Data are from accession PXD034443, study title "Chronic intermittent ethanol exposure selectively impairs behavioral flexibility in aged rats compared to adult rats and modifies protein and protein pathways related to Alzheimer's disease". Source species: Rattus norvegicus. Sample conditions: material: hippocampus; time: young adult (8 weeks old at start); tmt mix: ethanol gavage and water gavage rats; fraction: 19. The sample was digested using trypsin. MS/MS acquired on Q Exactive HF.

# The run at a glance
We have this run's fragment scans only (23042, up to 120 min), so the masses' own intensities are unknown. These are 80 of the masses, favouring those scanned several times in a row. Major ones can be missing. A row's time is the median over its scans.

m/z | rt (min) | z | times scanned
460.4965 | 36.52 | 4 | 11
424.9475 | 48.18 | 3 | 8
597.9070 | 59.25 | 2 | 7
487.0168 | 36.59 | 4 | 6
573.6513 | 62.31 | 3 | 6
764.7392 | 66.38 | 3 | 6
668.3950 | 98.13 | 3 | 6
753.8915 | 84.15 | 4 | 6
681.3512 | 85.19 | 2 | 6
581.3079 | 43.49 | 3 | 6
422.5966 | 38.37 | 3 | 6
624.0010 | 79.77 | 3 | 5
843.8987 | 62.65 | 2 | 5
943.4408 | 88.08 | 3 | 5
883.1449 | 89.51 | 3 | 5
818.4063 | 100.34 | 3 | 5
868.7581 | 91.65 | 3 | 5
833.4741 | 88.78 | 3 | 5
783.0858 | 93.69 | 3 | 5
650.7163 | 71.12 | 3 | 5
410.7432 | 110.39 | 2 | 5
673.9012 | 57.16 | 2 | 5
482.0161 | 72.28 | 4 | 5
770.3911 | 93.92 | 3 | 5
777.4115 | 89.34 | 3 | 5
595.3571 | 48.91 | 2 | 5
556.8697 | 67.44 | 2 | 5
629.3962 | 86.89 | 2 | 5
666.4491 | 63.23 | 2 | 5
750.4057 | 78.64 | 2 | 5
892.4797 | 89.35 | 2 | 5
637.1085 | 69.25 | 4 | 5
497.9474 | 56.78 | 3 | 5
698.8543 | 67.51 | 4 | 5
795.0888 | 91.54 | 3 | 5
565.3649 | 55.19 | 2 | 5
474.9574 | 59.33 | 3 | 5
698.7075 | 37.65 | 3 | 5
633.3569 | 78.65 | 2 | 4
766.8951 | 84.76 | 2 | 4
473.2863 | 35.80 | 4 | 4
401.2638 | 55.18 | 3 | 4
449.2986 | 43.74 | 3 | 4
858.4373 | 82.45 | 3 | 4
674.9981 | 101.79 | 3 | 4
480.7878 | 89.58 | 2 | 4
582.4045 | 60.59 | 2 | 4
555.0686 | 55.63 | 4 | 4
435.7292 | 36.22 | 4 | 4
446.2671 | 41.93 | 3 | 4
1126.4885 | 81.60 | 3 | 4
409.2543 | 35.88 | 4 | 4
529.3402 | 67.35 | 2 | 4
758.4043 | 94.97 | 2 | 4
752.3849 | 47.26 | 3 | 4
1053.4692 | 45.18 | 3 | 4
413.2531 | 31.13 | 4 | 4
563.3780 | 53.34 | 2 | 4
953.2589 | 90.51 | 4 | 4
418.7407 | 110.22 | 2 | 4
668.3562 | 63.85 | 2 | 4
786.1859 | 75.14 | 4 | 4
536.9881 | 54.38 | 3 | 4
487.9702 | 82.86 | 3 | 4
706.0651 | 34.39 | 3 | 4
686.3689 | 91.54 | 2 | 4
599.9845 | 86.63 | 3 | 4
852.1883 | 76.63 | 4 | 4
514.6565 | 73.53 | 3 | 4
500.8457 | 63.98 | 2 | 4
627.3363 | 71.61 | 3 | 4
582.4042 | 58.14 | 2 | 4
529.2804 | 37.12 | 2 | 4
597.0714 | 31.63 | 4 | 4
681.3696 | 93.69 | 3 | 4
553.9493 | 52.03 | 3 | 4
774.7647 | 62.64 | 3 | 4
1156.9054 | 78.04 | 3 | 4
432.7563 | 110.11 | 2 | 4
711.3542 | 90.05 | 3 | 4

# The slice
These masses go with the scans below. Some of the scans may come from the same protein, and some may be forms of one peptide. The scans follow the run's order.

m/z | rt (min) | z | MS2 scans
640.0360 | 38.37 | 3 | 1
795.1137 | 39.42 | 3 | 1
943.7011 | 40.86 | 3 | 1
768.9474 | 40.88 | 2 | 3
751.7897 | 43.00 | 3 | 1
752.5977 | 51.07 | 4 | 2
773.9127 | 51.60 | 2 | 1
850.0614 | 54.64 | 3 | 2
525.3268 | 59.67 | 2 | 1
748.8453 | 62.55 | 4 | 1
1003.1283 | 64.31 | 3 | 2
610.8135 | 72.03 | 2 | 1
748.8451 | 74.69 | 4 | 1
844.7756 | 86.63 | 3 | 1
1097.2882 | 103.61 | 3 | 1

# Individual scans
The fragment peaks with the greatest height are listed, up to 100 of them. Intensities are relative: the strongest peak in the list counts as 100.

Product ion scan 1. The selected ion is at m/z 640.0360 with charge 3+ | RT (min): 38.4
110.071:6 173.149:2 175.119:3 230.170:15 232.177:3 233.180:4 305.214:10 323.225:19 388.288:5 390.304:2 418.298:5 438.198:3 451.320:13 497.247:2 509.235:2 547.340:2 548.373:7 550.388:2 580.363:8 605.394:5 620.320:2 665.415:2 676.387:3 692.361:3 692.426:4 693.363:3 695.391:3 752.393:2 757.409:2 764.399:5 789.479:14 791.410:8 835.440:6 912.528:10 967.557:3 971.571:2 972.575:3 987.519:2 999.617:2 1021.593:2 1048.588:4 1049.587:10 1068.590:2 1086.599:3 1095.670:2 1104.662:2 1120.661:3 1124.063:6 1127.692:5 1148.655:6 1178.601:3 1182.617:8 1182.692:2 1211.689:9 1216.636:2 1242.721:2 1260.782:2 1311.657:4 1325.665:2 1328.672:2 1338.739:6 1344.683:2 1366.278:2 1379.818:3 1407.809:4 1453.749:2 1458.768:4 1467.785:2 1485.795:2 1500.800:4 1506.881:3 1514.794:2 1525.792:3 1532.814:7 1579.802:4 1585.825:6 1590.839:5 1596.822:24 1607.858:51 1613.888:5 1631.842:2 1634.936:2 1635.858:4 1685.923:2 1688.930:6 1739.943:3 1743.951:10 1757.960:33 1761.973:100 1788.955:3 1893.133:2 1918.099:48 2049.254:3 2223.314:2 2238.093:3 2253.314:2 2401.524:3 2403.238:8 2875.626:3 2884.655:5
Fragment matches: cleaved tag (305.21); a1+ (390.30); b1+ (418.30); y1+ (451.32); b2+ (547.34); y2+ (580.36); b3+ (676.39); y3+ (695.39); b4+ (791.41); y4+ (1127.69); y5+ (1242.72); b6+ (1338.74); b7+ (1467.79); y7+ (1500.80); precursor+ (1918.10)
Proposed peptide: [TMTpro]-LEEDK[TMTpro]DEK[TMTpro] (strong)
Source protein: Ankycorbin (Rai14, Q5U312)

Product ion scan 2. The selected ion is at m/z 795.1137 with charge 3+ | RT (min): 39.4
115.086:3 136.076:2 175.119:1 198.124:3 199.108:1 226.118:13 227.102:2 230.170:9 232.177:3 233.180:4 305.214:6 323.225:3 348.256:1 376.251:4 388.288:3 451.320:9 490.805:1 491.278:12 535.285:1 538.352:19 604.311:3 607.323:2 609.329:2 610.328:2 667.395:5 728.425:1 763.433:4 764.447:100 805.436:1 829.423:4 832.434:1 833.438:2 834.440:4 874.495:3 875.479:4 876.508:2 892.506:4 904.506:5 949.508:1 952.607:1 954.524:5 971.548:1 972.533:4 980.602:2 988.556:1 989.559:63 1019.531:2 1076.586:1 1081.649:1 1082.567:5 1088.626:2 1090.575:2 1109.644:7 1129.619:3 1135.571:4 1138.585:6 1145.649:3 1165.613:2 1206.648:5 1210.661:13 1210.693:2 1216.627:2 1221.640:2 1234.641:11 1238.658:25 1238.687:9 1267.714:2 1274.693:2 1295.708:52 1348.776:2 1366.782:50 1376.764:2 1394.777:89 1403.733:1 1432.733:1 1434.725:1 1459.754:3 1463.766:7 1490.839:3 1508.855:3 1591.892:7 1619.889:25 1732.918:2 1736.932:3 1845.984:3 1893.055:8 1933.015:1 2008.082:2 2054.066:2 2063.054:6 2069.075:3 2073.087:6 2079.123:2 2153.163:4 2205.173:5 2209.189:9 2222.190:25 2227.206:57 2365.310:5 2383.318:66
Fragment matches: PQ-CO internal (198.12); PE-CO internal (199.11); PQ internal (226.12); PE internal (227.10); cleaved tag (305.21); a1+ (348.26); b1+ (376.25); y1+ (451.32); b4++ (490.81); b2+ (491.28); y2+ (538.35); y3+ (667.40); y4+ (764.45); y5-H2O+ (874.50); y5-NH3+ (875.48); y5+ (892.51); a4+ (952.61); y6-H2O+ (971.55); y6-NH3+ (972.53); b4+ (980.60); y6+ (989.56); a5+ (1081.65); y7+ (1088.63); b5+ (1109.64); y8+ (1145.65); a6+ (1210.69); b6+ (1238.69); a7+ (1267.71); y9+ (1274.69); b7+ (1295.71); a8+ (1366.78); b8-H2O+ (1376.76); b8+ (1394.78); y10+ (1403.73); a10+ (1591.89); b10+ (1619.89); b12+ (1845.98); y12+ (1893.06); b13+ (1933.02); y13+ (2008.08); precursor+ (2383.32)
Proposed peptide: [TMTpro]-ADGK[TMTpro]EEGVPQPESK[TMTpro] (very strong)
Source protein: AT-rich interaction domain 1B (Arid1b, A0ABK0M6J6)

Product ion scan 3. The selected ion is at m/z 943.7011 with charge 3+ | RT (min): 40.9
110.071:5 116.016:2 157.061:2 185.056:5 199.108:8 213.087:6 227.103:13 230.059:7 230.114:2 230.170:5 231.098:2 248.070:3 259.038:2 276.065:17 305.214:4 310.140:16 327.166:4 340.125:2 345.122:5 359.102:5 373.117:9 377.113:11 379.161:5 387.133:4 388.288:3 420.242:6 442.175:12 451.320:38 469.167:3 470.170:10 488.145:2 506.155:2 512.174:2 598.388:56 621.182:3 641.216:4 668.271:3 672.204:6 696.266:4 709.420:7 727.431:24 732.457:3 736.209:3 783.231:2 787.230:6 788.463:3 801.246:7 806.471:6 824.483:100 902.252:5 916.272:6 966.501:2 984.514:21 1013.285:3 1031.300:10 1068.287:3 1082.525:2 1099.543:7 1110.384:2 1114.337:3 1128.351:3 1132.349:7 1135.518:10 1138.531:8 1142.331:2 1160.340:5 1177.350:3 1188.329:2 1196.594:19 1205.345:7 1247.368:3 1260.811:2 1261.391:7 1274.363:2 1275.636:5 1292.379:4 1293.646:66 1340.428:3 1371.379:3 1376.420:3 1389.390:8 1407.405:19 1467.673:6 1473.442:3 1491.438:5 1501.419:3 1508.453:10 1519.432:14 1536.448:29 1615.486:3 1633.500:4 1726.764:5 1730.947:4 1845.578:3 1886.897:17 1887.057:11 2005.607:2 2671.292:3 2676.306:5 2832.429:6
Fragment matches: immonium H (110.07); EP-CO internal (199.11); PD internal (213.09); EP internal (227.10); TE internal (231.10); a2+ (248.07); b2+ (276.07); cleaved tag (305.21); PPD internal (310.14); DHS internal (340.13); b3-H2O+ (359.10); PDC[Carbamidomethyl] internal (373.12); b3+ (377.11); C[Carbamidomethyl]PE internal (387.13); y1+ (451.32); HSDE internal (469.17); PPDC[Carbamidomethyl] internal (470.17); b4-H2O+ (488.15); b4+ (506.16); y2+ (598.39); b5+ (621.18); PPDC[Carbamidomethyl]PE internal (696.27); y3-H2O+ (709.42); y3+ (727.43); b6+ (736.21); y4-H2O+ (806.47); y4+ (824.48); y5-H2O+ (966.50); y5+ (984.51); b9+ (1068.29); y6+ (1099.54); a10+ (1177.35); y7+ (1196.59); b10+ (1205.35); b11-H2O+ (1274.36); y8-H2O+ (1275.64); b11+ (1292.38); y8+ (1293.65); b12-H2O+ (1389.39); b12+ (1407.41); a13+ (1508.45); b13+ (1536.45); b14-H2O+ (1615.49); b14+ (1633.50); b16+ (1845.58); b17+ (2005.61)
Proposed peptide: C[Carbamidomethyl]DTEDDC[Carbamidomethyl]GDHSDEPPDC[Carbamidomethyl]PEFK[TMTpro] (very strong)
Source protein: Prolow-density lipoprotein receptor-related protein 1 (Lrp1, G3V928)

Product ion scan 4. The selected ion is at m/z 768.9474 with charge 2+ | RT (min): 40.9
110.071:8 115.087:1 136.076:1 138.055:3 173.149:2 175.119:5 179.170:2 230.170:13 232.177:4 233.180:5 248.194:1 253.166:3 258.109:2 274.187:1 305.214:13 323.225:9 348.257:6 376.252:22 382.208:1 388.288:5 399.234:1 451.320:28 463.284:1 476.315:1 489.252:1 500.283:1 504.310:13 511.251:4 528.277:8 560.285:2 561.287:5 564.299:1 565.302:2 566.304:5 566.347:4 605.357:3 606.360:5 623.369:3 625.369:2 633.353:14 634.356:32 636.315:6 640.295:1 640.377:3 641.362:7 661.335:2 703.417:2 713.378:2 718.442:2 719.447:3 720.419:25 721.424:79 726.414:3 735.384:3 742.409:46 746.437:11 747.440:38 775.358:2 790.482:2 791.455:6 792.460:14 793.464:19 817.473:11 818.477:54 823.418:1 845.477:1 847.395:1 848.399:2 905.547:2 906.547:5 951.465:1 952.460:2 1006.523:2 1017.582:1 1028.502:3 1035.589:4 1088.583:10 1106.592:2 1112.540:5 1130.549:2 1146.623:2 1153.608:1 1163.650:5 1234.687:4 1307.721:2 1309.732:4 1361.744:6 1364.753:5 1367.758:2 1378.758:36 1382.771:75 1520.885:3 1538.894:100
Fragment matches: cleaved tag (305.21); a1+ (348.26); b1+ (376.25); y1+ (451.32); a2+ (476.32); b2+ (504.31); y2+ (566.35); a3+ (605.36); y3+ (623.37); b3+ (633.35); a4+ (718.44); y4+ (720.42); b4+ (746.44); y5+ (791.46); b5+ (817.47)
Proposed peptide: [TMTpro]-AQEIAPGDK[TMTpro] (very strong)
Source protein: Peptidyl-prolyl cis-trans isomerase D (Ppid, Q6DGG0)

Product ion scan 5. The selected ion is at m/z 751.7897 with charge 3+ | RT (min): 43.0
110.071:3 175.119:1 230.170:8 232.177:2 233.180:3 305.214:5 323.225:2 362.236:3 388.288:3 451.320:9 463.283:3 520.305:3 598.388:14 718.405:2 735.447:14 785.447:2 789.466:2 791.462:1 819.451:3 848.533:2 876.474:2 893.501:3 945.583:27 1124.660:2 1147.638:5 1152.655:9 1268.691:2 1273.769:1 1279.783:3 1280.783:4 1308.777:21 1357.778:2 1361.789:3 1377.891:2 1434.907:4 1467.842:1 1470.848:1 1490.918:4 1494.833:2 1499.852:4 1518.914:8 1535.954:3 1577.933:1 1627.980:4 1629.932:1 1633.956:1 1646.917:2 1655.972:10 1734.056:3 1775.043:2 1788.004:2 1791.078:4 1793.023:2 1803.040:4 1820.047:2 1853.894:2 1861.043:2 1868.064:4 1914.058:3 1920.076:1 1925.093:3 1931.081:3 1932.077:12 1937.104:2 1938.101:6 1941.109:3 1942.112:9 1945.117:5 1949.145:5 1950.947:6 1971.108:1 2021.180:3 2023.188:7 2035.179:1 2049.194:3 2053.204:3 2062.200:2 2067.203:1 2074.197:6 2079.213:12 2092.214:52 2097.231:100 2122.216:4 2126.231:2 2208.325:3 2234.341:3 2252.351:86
Fragment matches: immonium H (110.07); cleaved tag (305.21); b1+ (362.24); y1+ (451.32); b2+ (463.28); b3+ (520.31); y2+ (598.39); b5+ (718.41); y3+ (735.45); a6+ (791.46); b6+ (819.45); y4+ (848.53); b7+ (876.47); y5+ (945.58); a8+ (1280.78); b8+ (1308.78); y6+ (1377.89); y7+ (1434.91); a10+ (1490.92); b10+ (1518.91); y8+ (1535.95); a11+ (1627.98); b11+ (1655.97); y10+ (1734.06); a12+ (1775.04); y11+ (1791.08); b12+ (1803.04)
Proposed peptide: [TMTpro]-GTGPTTGK[TMTpro]PLHFK[TMTpro] (very strong)
Source protein: Peptidyl-prolyl cis-trans isomerase D (Ppid, Q6DGG0)

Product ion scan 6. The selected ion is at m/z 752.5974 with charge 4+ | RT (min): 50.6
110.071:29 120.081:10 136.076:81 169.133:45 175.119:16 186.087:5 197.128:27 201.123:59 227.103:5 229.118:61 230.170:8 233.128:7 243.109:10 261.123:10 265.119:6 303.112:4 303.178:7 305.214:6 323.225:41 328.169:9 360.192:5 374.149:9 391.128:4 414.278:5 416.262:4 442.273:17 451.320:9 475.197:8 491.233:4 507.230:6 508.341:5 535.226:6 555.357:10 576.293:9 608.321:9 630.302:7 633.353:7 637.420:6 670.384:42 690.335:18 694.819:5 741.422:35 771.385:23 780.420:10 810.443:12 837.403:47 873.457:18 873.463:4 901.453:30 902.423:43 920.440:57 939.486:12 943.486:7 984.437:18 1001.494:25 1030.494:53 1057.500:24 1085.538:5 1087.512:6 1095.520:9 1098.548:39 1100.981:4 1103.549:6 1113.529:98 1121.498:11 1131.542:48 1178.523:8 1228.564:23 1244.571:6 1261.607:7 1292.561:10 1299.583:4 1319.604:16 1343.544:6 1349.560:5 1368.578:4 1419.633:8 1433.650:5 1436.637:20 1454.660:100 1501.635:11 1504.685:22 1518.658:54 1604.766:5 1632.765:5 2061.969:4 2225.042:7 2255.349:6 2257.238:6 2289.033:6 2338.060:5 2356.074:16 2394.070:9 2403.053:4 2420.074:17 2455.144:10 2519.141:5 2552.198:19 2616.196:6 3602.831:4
Fragment matches: immonium H (110.07); immonium F (120.08); immonium Y (136.08); y1+ (175.12); y2+ (303.18); cleaved tag (305.21); y3+ (416.26); y4+ (576.29); y5+ (690.34); y6+ (837.40); y7-CH4SO+ (920.44); y7+ (984.44); y8-CH4SO+ (1057.50); y8+ (1121.50); y9+ (1178.52); y10-CH4SO+ (1228.56); y10+ (1292.56); y12-CH4SO+ (1454.66); y12-NH3+ (1501.64); y12+ (1518.66)
Proposed peptide: [TMTpro]-VEYPVMYSTDPENGHM[Oxidation]FNC[Carbamidomethyl]IQR (very strong)
Source protein: Microsomal glutathione S-transferase 3 (Mgst3, D4ADS4)

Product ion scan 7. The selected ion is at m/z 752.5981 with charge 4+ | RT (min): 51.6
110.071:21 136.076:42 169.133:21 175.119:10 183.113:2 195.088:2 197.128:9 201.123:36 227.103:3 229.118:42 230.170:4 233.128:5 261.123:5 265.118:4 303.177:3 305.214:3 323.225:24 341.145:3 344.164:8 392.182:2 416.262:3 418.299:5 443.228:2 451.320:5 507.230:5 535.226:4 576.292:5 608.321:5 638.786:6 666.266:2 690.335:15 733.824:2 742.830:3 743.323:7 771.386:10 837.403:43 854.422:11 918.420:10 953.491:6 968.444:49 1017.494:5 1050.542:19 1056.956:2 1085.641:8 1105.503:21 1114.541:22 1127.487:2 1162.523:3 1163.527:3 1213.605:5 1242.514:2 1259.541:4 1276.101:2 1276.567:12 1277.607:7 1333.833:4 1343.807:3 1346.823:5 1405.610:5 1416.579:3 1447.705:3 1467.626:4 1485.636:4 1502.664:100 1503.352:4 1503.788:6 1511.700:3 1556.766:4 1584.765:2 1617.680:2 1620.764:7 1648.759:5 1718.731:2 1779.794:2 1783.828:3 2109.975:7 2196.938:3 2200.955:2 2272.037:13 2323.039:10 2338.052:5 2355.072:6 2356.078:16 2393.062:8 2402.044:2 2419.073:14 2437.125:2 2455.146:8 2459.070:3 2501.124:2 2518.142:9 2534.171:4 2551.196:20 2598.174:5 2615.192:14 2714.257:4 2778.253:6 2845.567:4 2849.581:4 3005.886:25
Same precursor as scan 6. A modification may sit on another residue here, which would move the fragments between the two sites. Shared peaks include scan 6's y1+, y2+, y3+, y4+, y5+ and y6+.
Fragment matches: immonium H (110.07); immonium Y (136.08); y1+ (175.12); y2+ (303.18); cleaved tag (305.21); PEN internal (341.15); PVM[Oxidation] internal (344.16); y3+ (416.26); YPVM[Oxidation] internal (507.23); PENGH internal (535.23); y4+ (576.29); y10++ (638.79); PENGHM internal (666.27); y5+ (690.34); y12-H2O++ (742.83); y12-NH3++ (743.32); y6+ (837.40); y7+ (968.44); y8+ (1105.50); y9+ (1162.52); y9+ isotope (1163.53); y10-NH3+ (1259.54); y10+ (1276.57); y11+ (1405.61); y12-NH3+ (1485.64); y12+ (1502.66); b11-H2O+ (1584.77); y13+ (1617.68); y14+ (1718.73); y18-H2O+ (2196.94)
Proposed peptide: [TMTpro]-VEYPVM[Oxidation]YSTDPENGHMFNC[Carbamidomethyl]IQR (very strong)
Source protein: Microsomal glutathione S-transferase 3 (Mgst3, D4ADS4)

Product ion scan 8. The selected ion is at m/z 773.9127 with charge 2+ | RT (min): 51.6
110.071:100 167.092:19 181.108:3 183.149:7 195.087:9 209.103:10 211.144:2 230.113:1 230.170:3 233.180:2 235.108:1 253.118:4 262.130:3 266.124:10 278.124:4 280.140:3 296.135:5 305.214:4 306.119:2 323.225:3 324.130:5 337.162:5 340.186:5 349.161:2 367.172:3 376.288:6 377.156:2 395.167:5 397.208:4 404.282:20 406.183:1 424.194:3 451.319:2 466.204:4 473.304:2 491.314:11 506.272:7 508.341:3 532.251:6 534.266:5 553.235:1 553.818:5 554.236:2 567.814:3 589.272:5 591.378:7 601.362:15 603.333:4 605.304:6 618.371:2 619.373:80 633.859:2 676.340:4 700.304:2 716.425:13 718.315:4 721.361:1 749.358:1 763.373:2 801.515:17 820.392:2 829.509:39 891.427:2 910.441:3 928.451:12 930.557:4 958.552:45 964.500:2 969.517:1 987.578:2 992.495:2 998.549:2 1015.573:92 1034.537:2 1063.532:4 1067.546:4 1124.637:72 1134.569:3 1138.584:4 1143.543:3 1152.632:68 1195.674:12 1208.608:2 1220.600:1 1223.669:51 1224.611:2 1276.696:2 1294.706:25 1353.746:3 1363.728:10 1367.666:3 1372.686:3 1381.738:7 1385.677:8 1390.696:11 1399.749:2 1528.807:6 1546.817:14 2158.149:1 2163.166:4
Fragment matches: none made
Proposed peptide: unassigned

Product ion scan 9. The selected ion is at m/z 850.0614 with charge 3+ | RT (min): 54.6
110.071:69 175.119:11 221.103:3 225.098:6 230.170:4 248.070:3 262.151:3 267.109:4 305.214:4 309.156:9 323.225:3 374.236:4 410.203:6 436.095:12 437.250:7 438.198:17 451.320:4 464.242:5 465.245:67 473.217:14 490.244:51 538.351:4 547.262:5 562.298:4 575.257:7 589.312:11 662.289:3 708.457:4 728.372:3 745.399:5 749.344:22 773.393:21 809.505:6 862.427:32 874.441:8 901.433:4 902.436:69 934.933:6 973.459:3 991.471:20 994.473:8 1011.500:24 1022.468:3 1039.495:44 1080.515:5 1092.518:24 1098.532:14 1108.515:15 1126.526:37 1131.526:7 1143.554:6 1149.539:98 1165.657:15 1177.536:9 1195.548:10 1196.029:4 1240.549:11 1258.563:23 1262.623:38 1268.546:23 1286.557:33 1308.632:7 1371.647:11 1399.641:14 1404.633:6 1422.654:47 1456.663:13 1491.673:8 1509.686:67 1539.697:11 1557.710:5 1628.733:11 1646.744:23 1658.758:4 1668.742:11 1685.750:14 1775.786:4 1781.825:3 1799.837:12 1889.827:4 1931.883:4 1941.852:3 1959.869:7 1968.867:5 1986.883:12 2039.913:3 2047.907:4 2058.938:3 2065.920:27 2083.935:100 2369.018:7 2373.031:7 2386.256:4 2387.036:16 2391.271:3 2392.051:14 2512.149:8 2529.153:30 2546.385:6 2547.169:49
Fragment matches: immonium H (110.07); y1+ (175.12); HS internal (225.10); SC[Carbamidomethyl] internal (248.07); y2+ (262.15); EH internal (267.11); cleaved tag (305.21); PPN internal (309.16); a1+ (437.25); PPNE internal (438.20); b1+ (465.25); y4-NH3+ (473.22); y4+ (490.24); b2+ (562.30); PPNEH internal (575.26); y5+ (589.31); PPNEHS internal (662.29); a4+ (745.40); y6+ (749.34); b4+ (773.39); y7+ (862.43); a5+ (874.44); b5+ (902.44); y8-H2O+ (973.46); y8+ (991.47); a6+ (1011.50); b6-NH3+ (1022.47); b6+ (1039.50); y9+ (1092.52); a7+ (1098.53); b7-H2O+ (1108.52); b7+ (1126.53); y10-H2O+ (1131.53); y10+ (1149.54); a8+ (1258.56); y11+ (1262.62); b8-H2O+ (1268.55); b8+ (1286.56); a9+ (1371.65); b9+ (1399.64); y12-H2O+ (1404.63); y12+ (1422.65); b10+ (1456.66); y13-H2O+ (1491.67); y13+ (1509.69); b11-H2O+ (1539.70); b11+ (1557.71); y14-H2O+ (1628.73); y14+ (1646.74); b12-H2O+ (1668.74); y15+ (1775.79); b13-H2O+ (1781.83); b13+ (1799.84); y16+ (1889.83); a14+ (1931.88); b14-H2O+ (1941.85); b14+ (1959.87); y17-H2O+ (1968.87); y17+ (1986.88); b15+ (2058.94); y18-H2O+ (2065.92); y18+ (2083.94)
Proposed peptide: [TMTpro]-C[Carbamidomethyl]PPNEHSC[Carbamidomethyl]LGTELC[Carbamidomethyl]VPMSR (very strong)
Source protein: Prolow-density lipoprotein receptor-related protein 1 (Lrp1, G3V928)

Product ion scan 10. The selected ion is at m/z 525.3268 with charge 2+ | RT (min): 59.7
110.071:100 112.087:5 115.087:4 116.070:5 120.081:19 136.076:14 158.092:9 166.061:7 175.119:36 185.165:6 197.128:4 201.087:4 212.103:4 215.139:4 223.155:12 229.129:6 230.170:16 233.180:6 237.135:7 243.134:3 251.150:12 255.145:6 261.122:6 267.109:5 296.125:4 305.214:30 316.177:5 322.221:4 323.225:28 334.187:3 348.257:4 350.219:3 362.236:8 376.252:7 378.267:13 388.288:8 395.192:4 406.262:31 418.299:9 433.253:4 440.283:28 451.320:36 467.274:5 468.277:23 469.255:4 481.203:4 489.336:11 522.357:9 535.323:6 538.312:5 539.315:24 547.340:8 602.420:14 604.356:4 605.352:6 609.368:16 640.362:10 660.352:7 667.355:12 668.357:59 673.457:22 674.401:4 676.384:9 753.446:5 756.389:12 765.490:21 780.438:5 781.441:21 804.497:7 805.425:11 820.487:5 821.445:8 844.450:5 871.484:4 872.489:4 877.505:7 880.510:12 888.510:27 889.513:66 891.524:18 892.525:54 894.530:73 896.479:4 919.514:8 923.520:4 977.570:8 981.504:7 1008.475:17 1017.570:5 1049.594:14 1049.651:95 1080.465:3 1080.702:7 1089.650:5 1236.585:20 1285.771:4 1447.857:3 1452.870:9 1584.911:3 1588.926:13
Fragment matches: immonium R-NH3 (112.09); y1-NH3+ (158.09); y1+ (175.12); y2-NH3+ (229.13); cleaved tag (305.21); a1+ (348.26); b1+ (376.25); b2+ (489.34); b3+ (602.42); b4+ (673.46); y6+ (674.40); b5+ (804.50); precursor+ (1049.65)
Proposed peptide: [TMTpro]-ALLAMAR (strong)
Source protein: AT-rich interaction domain 1B (Arid1b, A0ABK0M6J6)

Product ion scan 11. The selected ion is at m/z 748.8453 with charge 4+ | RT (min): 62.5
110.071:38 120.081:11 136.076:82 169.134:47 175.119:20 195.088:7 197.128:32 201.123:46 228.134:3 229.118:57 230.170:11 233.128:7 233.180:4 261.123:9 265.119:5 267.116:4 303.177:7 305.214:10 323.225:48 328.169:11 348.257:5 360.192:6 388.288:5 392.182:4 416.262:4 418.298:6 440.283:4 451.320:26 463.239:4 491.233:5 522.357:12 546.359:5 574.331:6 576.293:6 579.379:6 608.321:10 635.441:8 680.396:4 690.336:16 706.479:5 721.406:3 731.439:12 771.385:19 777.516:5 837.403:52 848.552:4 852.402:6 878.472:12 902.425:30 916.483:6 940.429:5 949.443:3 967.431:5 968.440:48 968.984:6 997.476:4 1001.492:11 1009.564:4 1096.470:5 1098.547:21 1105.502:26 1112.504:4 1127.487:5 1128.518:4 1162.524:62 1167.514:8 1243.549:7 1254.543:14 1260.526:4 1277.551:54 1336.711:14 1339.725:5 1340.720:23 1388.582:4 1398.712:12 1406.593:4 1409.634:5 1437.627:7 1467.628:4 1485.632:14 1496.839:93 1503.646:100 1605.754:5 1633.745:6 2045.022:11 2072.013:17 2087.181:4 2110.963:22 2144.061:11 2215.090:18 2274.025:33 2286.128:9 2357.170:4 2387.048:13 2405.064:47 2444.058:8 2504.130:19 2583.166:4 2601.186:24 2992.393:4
Relative to scan 6, this peptide measures about 15.01 Da lighter. Recurring here: that scan's y1+, y2+, y3+, y4+, y5+ and y6+. Moved by the same mass: scan 6's y10+ to 1277.55, y12+ to 1503.65.
Fragment matches: immonium H (110.07); immonium F (120.08); immonium Y (136.08); y1+ (175.12); y2+ (303.18); cleaved tag (305.21); PVM internal (328.17); YPV internal (360.19); y3+ (416.26); YPVM internal (491.23); y4+ (576.29); y5+ (690.34); y6+ (837.40); y7+ (968.44); y8+ (1105.50); y9+ (1162.52); y10-NH3+ (1260.53); y10+ (1277.55); y11-H2O+ (1388.58); y11+ (1406.59); b21++ (1409.63); y12-H2O+ (1485.63); y12+ (1503.65)
Proposed peptide: [TMTpro]-VEYPVMYSTDPEN[Deamidated]GHMFNC[Carbamidomethyl]IQR (very strong)
Source protein: Microsomal glutathione S-transferase 3 (Mgst3, D4ADS4)

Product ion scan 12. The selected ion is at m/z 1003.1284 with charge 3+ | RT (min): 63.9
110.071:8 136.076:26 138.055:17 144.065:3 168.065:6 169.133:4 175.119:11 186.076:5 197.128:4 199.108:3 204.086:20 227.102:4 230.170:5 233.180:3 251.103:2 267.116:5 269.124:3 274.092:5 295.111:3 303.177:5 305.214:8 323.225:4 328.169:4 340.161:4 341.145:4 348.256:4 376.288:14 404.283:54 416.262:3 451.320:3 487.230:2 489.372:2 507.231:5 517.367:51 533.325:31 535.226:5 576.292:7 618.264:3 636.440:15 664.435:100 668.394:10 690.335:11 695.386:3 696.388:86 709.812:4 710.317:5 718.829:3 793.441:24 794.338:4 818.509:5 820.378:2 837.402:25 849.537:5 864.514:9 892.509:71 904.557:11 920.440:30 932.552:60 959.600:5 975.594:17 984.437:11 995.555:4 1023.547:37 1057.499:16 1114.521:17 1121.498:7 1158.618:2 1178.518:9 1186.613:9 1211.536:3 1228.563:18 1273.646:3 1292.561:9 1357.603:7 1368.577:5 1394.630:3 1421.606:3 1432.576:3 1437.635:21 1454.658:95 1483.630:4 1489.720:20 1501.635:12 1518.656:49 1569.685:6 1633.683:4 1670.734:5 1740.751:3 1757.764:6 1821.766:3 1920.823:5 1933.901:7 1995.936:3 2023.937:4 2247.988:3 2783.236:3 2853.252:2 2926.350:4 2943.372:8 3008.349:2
Same neutral mass as scan 7, at another charge, but 12 min later. A modification may sit on another residue here, which would move the fragments between the two sites. Shared peaks include that scan's y1+, y2+, y3+, y4+, y5+ and y6+.
Fragment matches: immonium H (110.07); immonium Y (136.08); PV-CO internal (169.13); y1+ (175.12); PV internal (197.13); PE-CO internal (199.11); PE internal (227.10); YS internal (251.10); MY-CO internal (267.12); MY internal (295.11); y2+ (303.18); cleaved tag (305.21); PVM internal (328.17); PEN internal (341.15); a1+ (376.29); b1+ (404.28); y3+ (416.26); b2+ (533.33); PENGH internal (535.23); y4+ (576.29); a3+ (668.39); y5+ (690.34); b3+ (696.39); b4+ (793.44); y6-NH3+ (820.38); y6+ (837.40); a5+ (864.51); b5+ (892.51); y7-CH4SO+ (920.44); y7+ (984.44); a6+ (995.56); b6+ (1023.55); y8-CH4SO+ (1057.50); y9-CH4SO+ (1114.52); y8+ (1121.50); a7+ (1158.62); y9+ (1178.52); b7+ (1186.61); y10-CH4SO+ (1228.56); b8+ (1273.65); y10+ (1292.56); y11-CH4SO+ (1357.60); y11+ (1421.61); y12-CH4SO+ (1454.66); b10+ (1489.72); y12-NH3+ (1501.64); y12+ (1518.66); y13-CH4SO+ (1569.69); y13+ (1633.68); y14-CH4SO+ (1670.73); y15-CH4SO+ (1757.76); y15+ (1821.77); y16-CH4SO+ (1920.82); a15+ (1995.94); b15+ (2023.94); y19-CH4SO+ (2247.99)
Proposed peptide: [TMTpro]-VEYPVMYSTDPENGHM[Oxidation]FNC[Carbamidomethyl]IQR (very strong)
Source protein: Microsomal glutathione S-transferase 3 (Mgst3, D4ADS4)

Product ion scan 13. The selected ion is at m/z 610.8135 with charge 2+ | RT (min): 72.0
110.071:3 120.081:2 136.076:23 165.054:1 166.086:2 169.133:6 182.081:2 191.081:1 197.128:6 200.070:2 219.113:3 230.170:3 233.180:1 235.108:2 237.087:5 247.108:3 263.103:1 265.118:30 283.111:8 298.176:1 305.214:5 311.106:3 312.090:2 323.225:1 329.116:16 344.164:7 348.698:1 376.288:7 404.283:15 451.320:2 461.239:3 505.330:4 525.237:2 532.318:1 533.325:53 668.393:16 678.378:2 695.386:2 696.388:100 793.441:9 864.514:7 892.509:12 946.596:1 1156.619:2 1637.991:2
Against scan 12, the neutral mass is about 1786.75 Da lighter. Shared peaks include scan 12's b1+, b2+, b3+, b4+ and b5+.
Fragment matches: immonium Y (136.08); PV-CO internal (169.13); y1+ (182.08); PV internal (197.13); y2-CH4SO+ (265.12); cleaved tag (305.21); y2-H2O+ (311.11); y2+ (329.12); PVM[Oxidation] internal (344.16); a1+ (376.29); b1+ (404.28); y4-CH4SO+ (461.24); a2+ (505.33); y4+ (525.24); b2+ (533.33); a3+ (668.39); b3-H2O+ (678.38); b3+ (696.39); b4+ (793.44); a5+ (864.51); b5+ (892.51)
Proposed peptide: [TMTpro]-VEYPVM[Oxidation]Y (very strong)
Source protein: Microsomal glutathione S-transferase 3 (Mgst3, D4ADS4)

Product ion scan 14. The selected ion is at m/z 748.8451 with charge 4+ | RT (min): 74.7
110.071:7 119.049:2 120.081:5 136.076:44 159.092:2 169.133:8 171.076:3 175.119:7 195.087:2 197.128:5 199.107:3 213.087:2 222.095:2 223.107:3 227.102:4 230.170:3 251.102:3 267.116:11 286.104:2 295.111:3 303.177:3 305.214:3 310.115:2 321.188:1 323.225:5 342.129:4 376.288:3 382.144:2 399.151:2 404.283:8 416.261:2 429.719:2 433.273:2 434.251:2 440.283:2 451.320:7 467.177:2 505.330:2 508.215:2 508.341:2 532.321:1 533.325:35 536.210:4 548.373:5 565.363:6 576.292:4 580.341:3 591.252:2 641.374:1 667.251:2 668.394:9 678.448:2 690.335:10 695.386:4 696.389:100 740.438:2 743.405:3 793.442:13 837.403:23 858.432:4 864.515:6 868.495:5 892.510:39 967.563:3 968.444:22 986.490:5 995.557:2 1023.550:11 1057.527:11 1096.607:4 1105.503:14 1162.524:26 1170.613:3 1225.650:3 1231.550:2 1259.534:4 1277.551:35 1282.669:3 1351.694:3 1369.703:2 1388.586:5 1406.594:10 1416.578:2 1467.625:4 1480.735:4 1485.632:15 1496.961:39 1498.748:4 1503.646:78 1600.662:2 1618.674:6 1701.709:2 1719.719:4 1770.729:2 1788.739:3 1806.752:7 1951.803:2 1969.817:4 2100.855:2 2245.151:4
Same precursor as scan 11, but 12 min later. The peaks in common include scan 11's y5+, y6+, y7+, y8+, y9+, y10+, y11+ and y12+.
Fragment matches: immonium H (110.07); immonium F (120.08); immonium Y (136.08); PV-CO internal (169.13); y1+ (175.12); GH internal (195.09); PV internal (197.13); PE-CO internal (199.11); DP internal (213.09); YS-CO internal (223.11); PE internal (227.10); YS internal (251.10); MY-CO internal (267.12); MY internal (295.11); y2+ (303.18); cleaved tag (305.21); N[Deamidated]GH internal (310.12); DPE internal (342.13); a1+ (376.29); MYS internal (382.14); PEN[Deamidated]G internal (399.15); b1+ (404.28); y3+ (416.26); YSTD internal (467.18); a2+ (505.33); b2+ (533.33); PEN[Deamidated]GH internal (536.21); y4+ (576.29); PEN[Deamidated]GHM internal (667.25); a3+ (668.39); y5+ (690.34); b3+ (696.39); b4+ (793.44); y6+ (837.40); a5+ (864.52); b5+ (892.51); y7+ (968.44); a6+ (995.56); b6+ (1023.55); y8+ (1105.50); y9+ (1162.52); y10+ (1277.55); y11-H2O+ (1388.59); y11+ (1406.59); y12-H2O+ (1485.63); y12+ (1503.65); y13-H2O+ (1600.66); y13+ (1618.67); y14-H2O+ (1701.71); y14+ (1719.72); y15-H2O+ (1788.74); y15+ (1806.75); y16-H2O+ (1951.80); y16+ (1969.82); y17+ (2100.86)
Proposed peptide: [TMTpro]-VEYPVMYSTDPEN[Deamidated]GHMFNC[Carbamidomethyl]IQR (very strong)
Source protein: Microsomal glutathione S-transferase 3 (Mgst3, D4ADS4)

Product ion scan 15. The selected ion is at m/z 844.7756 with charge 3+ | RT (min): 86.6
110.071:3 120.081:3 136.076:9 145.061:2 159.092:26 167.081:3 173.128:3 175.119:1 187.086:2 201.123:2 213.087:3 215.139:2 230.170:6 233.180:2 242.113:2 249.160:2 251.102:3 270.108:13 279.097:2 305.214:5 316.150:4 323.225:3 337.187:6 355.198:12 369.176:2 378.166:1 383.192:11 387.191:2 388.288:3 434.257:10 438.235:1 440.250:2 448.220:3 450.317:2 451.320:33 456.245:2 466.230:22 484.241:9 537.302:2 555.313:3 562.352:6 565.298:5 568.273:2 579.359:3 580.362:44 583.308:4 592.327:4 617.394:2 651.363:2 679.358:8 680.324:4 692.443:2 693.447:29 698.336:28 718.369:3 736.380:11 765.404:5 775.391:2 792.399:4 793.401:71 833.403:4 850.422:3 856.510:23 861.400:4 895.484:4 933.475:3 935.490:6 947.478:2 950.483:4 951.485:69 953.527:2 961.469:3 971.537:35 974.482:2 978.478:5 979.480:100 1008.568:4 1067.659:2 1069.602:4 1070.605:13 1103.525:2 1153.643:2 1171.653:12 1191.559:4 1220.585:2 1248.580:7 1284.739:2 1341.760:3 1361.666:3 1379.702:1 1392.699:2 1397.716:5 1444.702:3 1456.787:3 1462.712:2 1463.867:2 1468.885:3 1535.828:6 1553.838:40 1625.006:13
Fragment matches: immonium Y (136.08); GS internal (145.06); immonium W (159.09); TV-CO internal (173.13); TV internal (201.12); PN[Deamidated] internal (213.09); LT internal (215.14); DY-CO internal (251.10); PN[Deamidated]G internal (270.11); DY internal (279.10); cleaved tag (305.21); TVD internal (316.15); VDY internal (378.17); PN[Deamidated]GL internal (383.19); b1+ (434.26); y1+ (451.32); PN[Deamidated]GLT internal (484.24); y2-H2O+ (562.35); y2+ (580.36); PN[Deamidated]GLTV internal (583.31); b3+ (592.33); a4+ (651.36); b4+ (679.36); y3+ (693.45); b5-H2O+ (718.37); b5+ (736.38); a6+ (765.40); b6-H2O+ (775.39); b6+ (793.40); y4+ (856.51); a7+ (951.49); y5-H2O+ (953.53); b7-H2O+ (961.47); y5+ (971.54); b7+ (979.48); y6+ (1070.61); y7-H2O+ (1153.64); y7+ (1171.65); b9+ (1191.56); a10+ (1220.59); b10+ (1248.58); y8+ (1284.74); y9+ (1341.76); b11+ (1361.67); b12-H2O+ (1444.70); y10+ (1456.79); b12+ (1462.71); y11-H2O+ (1535.83); y11+ (1553.84)
Proposed peptide: [TMTpro]-ETGSGGWPN[Deamidated]GLTVDYLEK[TMTpro] (very strong)
Source protein: Prolow-density lipoprotein receptor-related protein 1 (Lrp1, G3V928)

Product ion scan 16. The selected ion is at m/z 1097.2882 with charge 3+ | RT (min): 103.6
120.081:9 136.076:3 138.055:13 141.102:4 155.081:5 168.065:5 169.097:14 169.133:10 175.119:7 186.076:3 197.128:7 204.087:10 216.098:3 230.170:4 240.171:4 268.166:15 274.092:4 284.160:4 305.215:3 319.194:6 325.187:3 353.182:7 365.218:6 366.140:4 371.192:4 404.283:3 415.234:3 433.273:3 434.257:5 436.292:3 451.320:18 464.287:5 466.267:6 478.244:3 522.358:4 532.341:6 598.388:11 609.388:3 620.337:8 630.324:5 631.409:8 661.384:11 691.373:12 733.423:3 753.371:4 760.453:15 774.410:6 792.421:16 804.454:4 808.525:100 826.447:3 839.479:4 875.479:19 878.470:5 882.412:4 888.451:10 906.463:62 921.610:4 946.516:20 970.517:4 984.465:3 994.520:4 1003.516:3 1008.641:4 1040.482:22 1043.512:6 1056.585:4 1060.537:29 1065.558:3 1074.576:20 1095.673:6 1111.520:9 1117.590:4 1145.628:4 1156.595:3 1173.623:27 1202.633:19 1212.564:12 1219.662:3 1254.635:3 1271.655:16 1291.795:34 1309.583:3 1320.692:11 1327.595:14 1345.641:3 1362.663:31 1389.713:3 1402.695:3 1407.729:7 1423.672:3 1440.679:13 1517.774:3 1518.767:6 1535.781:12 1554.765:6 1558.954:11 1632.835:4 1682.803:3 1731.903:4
Fragment matches: immonium F (120.08); PA-CO internal (141.10); PG internal (155.08); PA internal (169.10); PV-CO internal (169.13); PV internal (197.13); TN internal (216.10); PGL internal (268.17); PVS internal (284.16); cleaved tag (305.22); QPV internal (325.19); PVPA internal (365.22); PVSS internal (371.19); PGLF internal (415.23); b1+ (434.26); y1+ (451.32); PVPAV internal (464.29); y2+ (598.39); b2+ (620.34); PGLFSQ internal (630.32); b3+ (691.37); b4-H2O+ (774.41); b4+ (792.42); y4+ (808.53); a5+ (878.47); b5-H2O+ (888.45); b5+ (906.46); y5+ (921.61); b6+ (1003.52); y6+ (1008.64); b7-NH3+ (1043.51); b7+ (1060.54); y7+ (1095.67); a8+ (1145.63); b8-NH3+ (1156.60); b8+ (1173.62); y9+ (1291.80); b9+ (1320.69); b10-H2O+ (1389.71); b10+ (1407.73); b11-H2O+ (1517.77); b11-NH3+ (1518.77); b11+ (1535.78); y12+ (1558.95); b12+ (1632.84); b13+ (1731.90)
Proposed peptide: [TMTpro]-EWATNPGLFSQPVPAVPVSSIPLFK[TMTpro] (very strong)
Source protein: Ngfi-A binding protein 2, isoform CRA_a (Nab2, A6HQW5)

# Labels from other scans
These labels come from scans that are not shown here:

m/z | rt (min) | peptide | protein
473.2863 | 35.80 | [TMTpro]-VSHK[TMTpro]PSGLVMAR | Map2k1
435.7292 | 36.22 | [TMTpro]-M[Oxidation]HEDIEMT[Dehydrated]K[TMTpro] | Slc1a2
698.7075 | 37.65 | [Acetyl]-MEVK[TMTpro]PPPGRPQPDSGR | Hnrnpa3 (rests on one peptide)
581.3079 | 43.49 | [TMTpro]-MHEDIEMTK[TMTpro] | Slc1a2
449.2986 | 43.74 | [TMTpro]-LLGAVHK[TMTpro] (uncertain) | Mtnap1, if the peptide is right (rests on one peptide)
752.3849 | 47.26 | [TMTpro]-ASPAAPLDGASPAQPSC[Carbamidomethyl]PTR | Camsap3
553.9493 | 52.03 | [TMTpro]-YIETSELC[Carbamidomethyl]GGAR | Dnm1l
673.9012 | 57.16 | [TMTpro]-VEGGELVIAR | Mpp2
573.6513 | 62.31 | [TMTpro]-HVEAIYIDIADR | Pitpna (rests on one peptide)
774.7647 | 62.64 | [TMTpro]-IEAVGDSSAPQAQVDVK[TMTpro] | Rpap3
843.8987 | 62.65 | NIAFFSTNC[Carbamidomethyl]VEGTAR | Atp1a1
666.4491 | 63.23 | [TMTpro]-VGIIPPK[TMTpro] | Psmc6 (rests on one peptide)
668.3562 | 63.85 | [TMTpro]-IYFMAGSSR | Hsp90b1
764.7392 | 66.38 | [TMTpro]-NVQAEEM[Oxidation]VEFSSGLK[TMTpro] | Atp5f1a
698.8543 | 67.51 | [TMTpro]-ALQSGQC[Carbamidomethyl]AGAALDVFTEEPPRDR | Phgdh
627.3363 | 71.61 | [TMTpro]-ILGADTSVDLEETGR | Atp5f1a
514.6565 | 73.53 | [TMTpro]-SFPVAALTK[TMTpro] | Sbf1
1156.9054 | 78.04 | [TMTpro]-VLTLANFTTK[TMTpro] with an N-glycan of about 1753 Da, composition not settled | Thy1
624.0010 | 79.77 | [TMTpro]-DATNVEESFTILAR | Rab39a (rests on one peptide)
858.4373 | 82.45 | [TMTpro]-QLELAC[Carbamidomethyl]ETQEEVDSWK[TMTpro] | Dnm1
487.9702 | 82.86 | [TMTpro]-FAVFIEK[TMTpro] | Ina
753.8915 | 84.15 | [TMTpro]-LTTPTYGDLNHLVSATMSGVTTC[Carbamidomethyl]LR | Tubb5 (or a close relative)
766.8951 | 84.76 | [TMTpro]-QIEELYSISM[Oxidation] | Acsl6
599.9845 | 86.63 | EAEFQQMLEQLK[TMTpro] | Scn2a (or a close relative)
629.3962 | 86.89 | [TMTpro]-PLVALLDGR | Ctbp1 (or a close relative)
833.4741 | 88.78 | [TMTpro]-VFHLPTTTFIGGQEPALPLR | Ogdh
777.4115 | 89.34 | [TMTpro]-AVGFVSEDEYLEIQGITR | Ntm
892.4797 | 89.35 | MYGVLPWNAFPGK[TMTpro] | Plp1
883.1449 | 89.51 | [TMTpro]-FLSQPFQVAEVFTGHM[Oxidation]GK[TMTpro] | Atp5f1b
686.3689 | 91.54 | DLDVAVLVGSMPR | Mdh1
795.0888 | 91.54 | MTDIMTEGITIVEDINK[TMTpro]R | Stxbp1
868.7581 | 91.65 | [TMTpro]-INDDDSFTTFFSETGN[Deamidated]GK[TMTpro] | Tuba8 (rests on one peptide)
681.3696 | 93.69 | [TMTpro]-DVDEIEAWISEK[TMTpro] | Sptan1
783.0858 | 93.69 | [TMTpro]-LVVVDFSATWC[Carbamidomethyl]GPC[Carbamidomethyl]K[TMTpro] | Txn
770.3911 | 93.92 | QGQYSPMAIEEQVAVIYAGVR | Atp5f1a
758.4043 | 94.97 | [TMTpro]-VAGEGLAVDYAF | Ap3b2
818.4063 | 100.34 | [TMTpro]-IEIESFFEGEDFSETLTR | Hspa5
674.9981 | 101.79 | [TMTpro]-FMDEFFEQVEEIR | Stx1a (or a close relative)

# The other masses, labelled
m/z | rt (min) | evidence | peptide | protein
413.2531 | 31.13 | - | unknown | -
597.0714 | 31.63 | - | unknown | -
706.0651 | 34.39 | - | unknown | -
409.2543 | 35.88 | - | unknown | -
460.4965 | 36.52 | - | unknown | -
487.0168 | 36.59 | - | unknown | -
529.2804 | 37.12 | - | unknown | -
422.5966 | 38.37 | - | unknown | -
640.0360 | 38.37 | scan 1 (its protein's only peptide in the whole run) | [TMTpro]-LEEDK[TMTpro]DEK[TMTpro] | Rai14 (rests on one peptide)
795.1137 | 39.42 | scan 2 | [TMTpro]-ADGK[TMTpro]EEGVPQPESK[TMTpro] | Arid1b
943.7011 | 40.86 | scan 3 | C[Carbamidomethyl]DTEDDC[Carbamidomethyl]GDHSDEPPDC[Carbamidomethyl]PEFK[TMTpro] | Lrp1
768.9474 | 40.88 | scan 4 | [TMTpro]-AQEIAPGDK[TMTpro] | Ppid
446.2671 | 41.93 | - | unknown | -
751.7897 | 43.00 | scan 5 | [TMTpro]-GTGPTTGK[TMTpro]PLHFK[TMTpro] | Ppid
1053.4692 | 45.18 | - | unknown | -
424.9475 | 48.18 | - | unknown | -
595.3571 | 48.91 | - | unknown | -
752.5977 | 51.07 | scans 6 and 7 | [TMTpro]-VEYPVM[Oxidation]YSTDPENGHMFNC[Carbamidomethyl]IQR | Mgst3
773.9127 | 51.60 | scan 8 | unknown | -
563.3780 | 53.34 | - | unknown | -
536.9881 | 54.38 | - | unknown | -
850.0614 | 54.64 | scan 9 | [TMTpro]-C[Carbamidomethyl]PPNEHSC[Carbamidomethyl]LGTELC[Carbamidomethyl]VPMSR | Lrp1
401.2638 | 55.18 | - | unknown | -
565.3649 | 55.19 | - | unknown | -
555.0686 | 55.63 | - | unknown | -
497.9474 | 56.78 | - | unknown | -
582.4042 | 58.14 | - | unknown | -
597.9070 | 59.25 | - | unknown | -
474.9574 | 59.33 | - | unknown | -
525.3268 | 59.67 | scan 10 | [TMTpro]-ALLAMAR | Arid1b
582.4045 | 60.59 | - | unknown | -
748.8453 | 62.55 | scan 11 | [TMTpro]-VEYPVMYSTDPEN[Deamidated]GHMFNC[Carbamidomethyl]IQR | Mgst3
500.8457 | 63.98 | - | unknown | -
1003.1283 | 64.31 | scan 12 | [TMTpro]-VEYPVMYSTDPENGHM[Oxidation]FNC[Carbamidomethyl]IQR | Mgst3
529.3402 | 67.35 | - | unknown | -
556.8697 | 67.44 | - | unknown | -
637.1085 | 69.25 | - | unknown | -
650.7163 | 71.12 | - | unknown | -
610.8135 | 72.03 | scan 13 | [TMTpro]-VEYPVM[Oxidation]Y | Mgst3
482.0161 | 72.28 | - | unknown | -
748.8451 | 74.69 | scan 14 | [TMTpro]-VEYPVMYSTDPEN[Deamidated]GHMFNC[Carbamidomethyl]IQR | Mgst3
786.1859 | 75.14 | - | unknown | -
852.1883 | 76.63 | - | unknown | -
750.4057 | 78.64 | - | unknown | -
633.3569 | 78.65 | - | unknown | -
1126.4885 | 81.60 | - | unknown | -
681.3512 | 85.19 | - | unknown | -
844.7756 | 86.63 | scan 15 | [TMTpro]-ETGSGGWPN[Deamidated]GLTVDYLEK[TMTpro] | Lrp1
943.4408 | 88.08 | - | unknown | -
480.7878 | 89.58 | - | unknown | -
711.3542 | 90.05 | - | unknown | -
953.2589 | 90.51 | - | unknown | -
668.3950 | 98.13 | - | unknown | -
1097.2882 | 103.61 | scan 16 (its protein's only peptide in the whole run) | [TMTpro]-EWATNPGLFSQPVPAVPVSSIPLFK[TMTpro] | Nab2 (rests on one peptide)
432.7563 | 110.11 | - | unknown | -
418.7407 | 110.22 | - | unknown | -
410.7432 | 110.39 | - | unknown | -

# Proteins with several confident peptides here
- Scans 2 and 10: 2 peptides of AT-rich interaction domain 1B (Arid1b, A0ABK0M6J6). These scans cover residues 1093-1106 and 2327-2333 of its 2375 residues.
- Scans 3, 9 and 15: 3 peptides of Prolow-density lipoprotein receptor-related protein 1 (Lrp1, G3V928). These scans cover residues 73-91, 1430-1447 and 3354-3374 of its 4545 residues.
- Scans 4 and 5: 2 peptides of Peptidyl-prolyl cis-trans isomerase D (Ppid, Q6DGG0). These scans cover residues 57-69 and 333-341 of its 370 residues.
- Scans 6, 7, 11, 12, 13 and 14: 2 peptides of Microsomal glutathione S-transferase 3 (Mgst3, D4ADS4). These scans cover residues 107-128 of its 221 residues.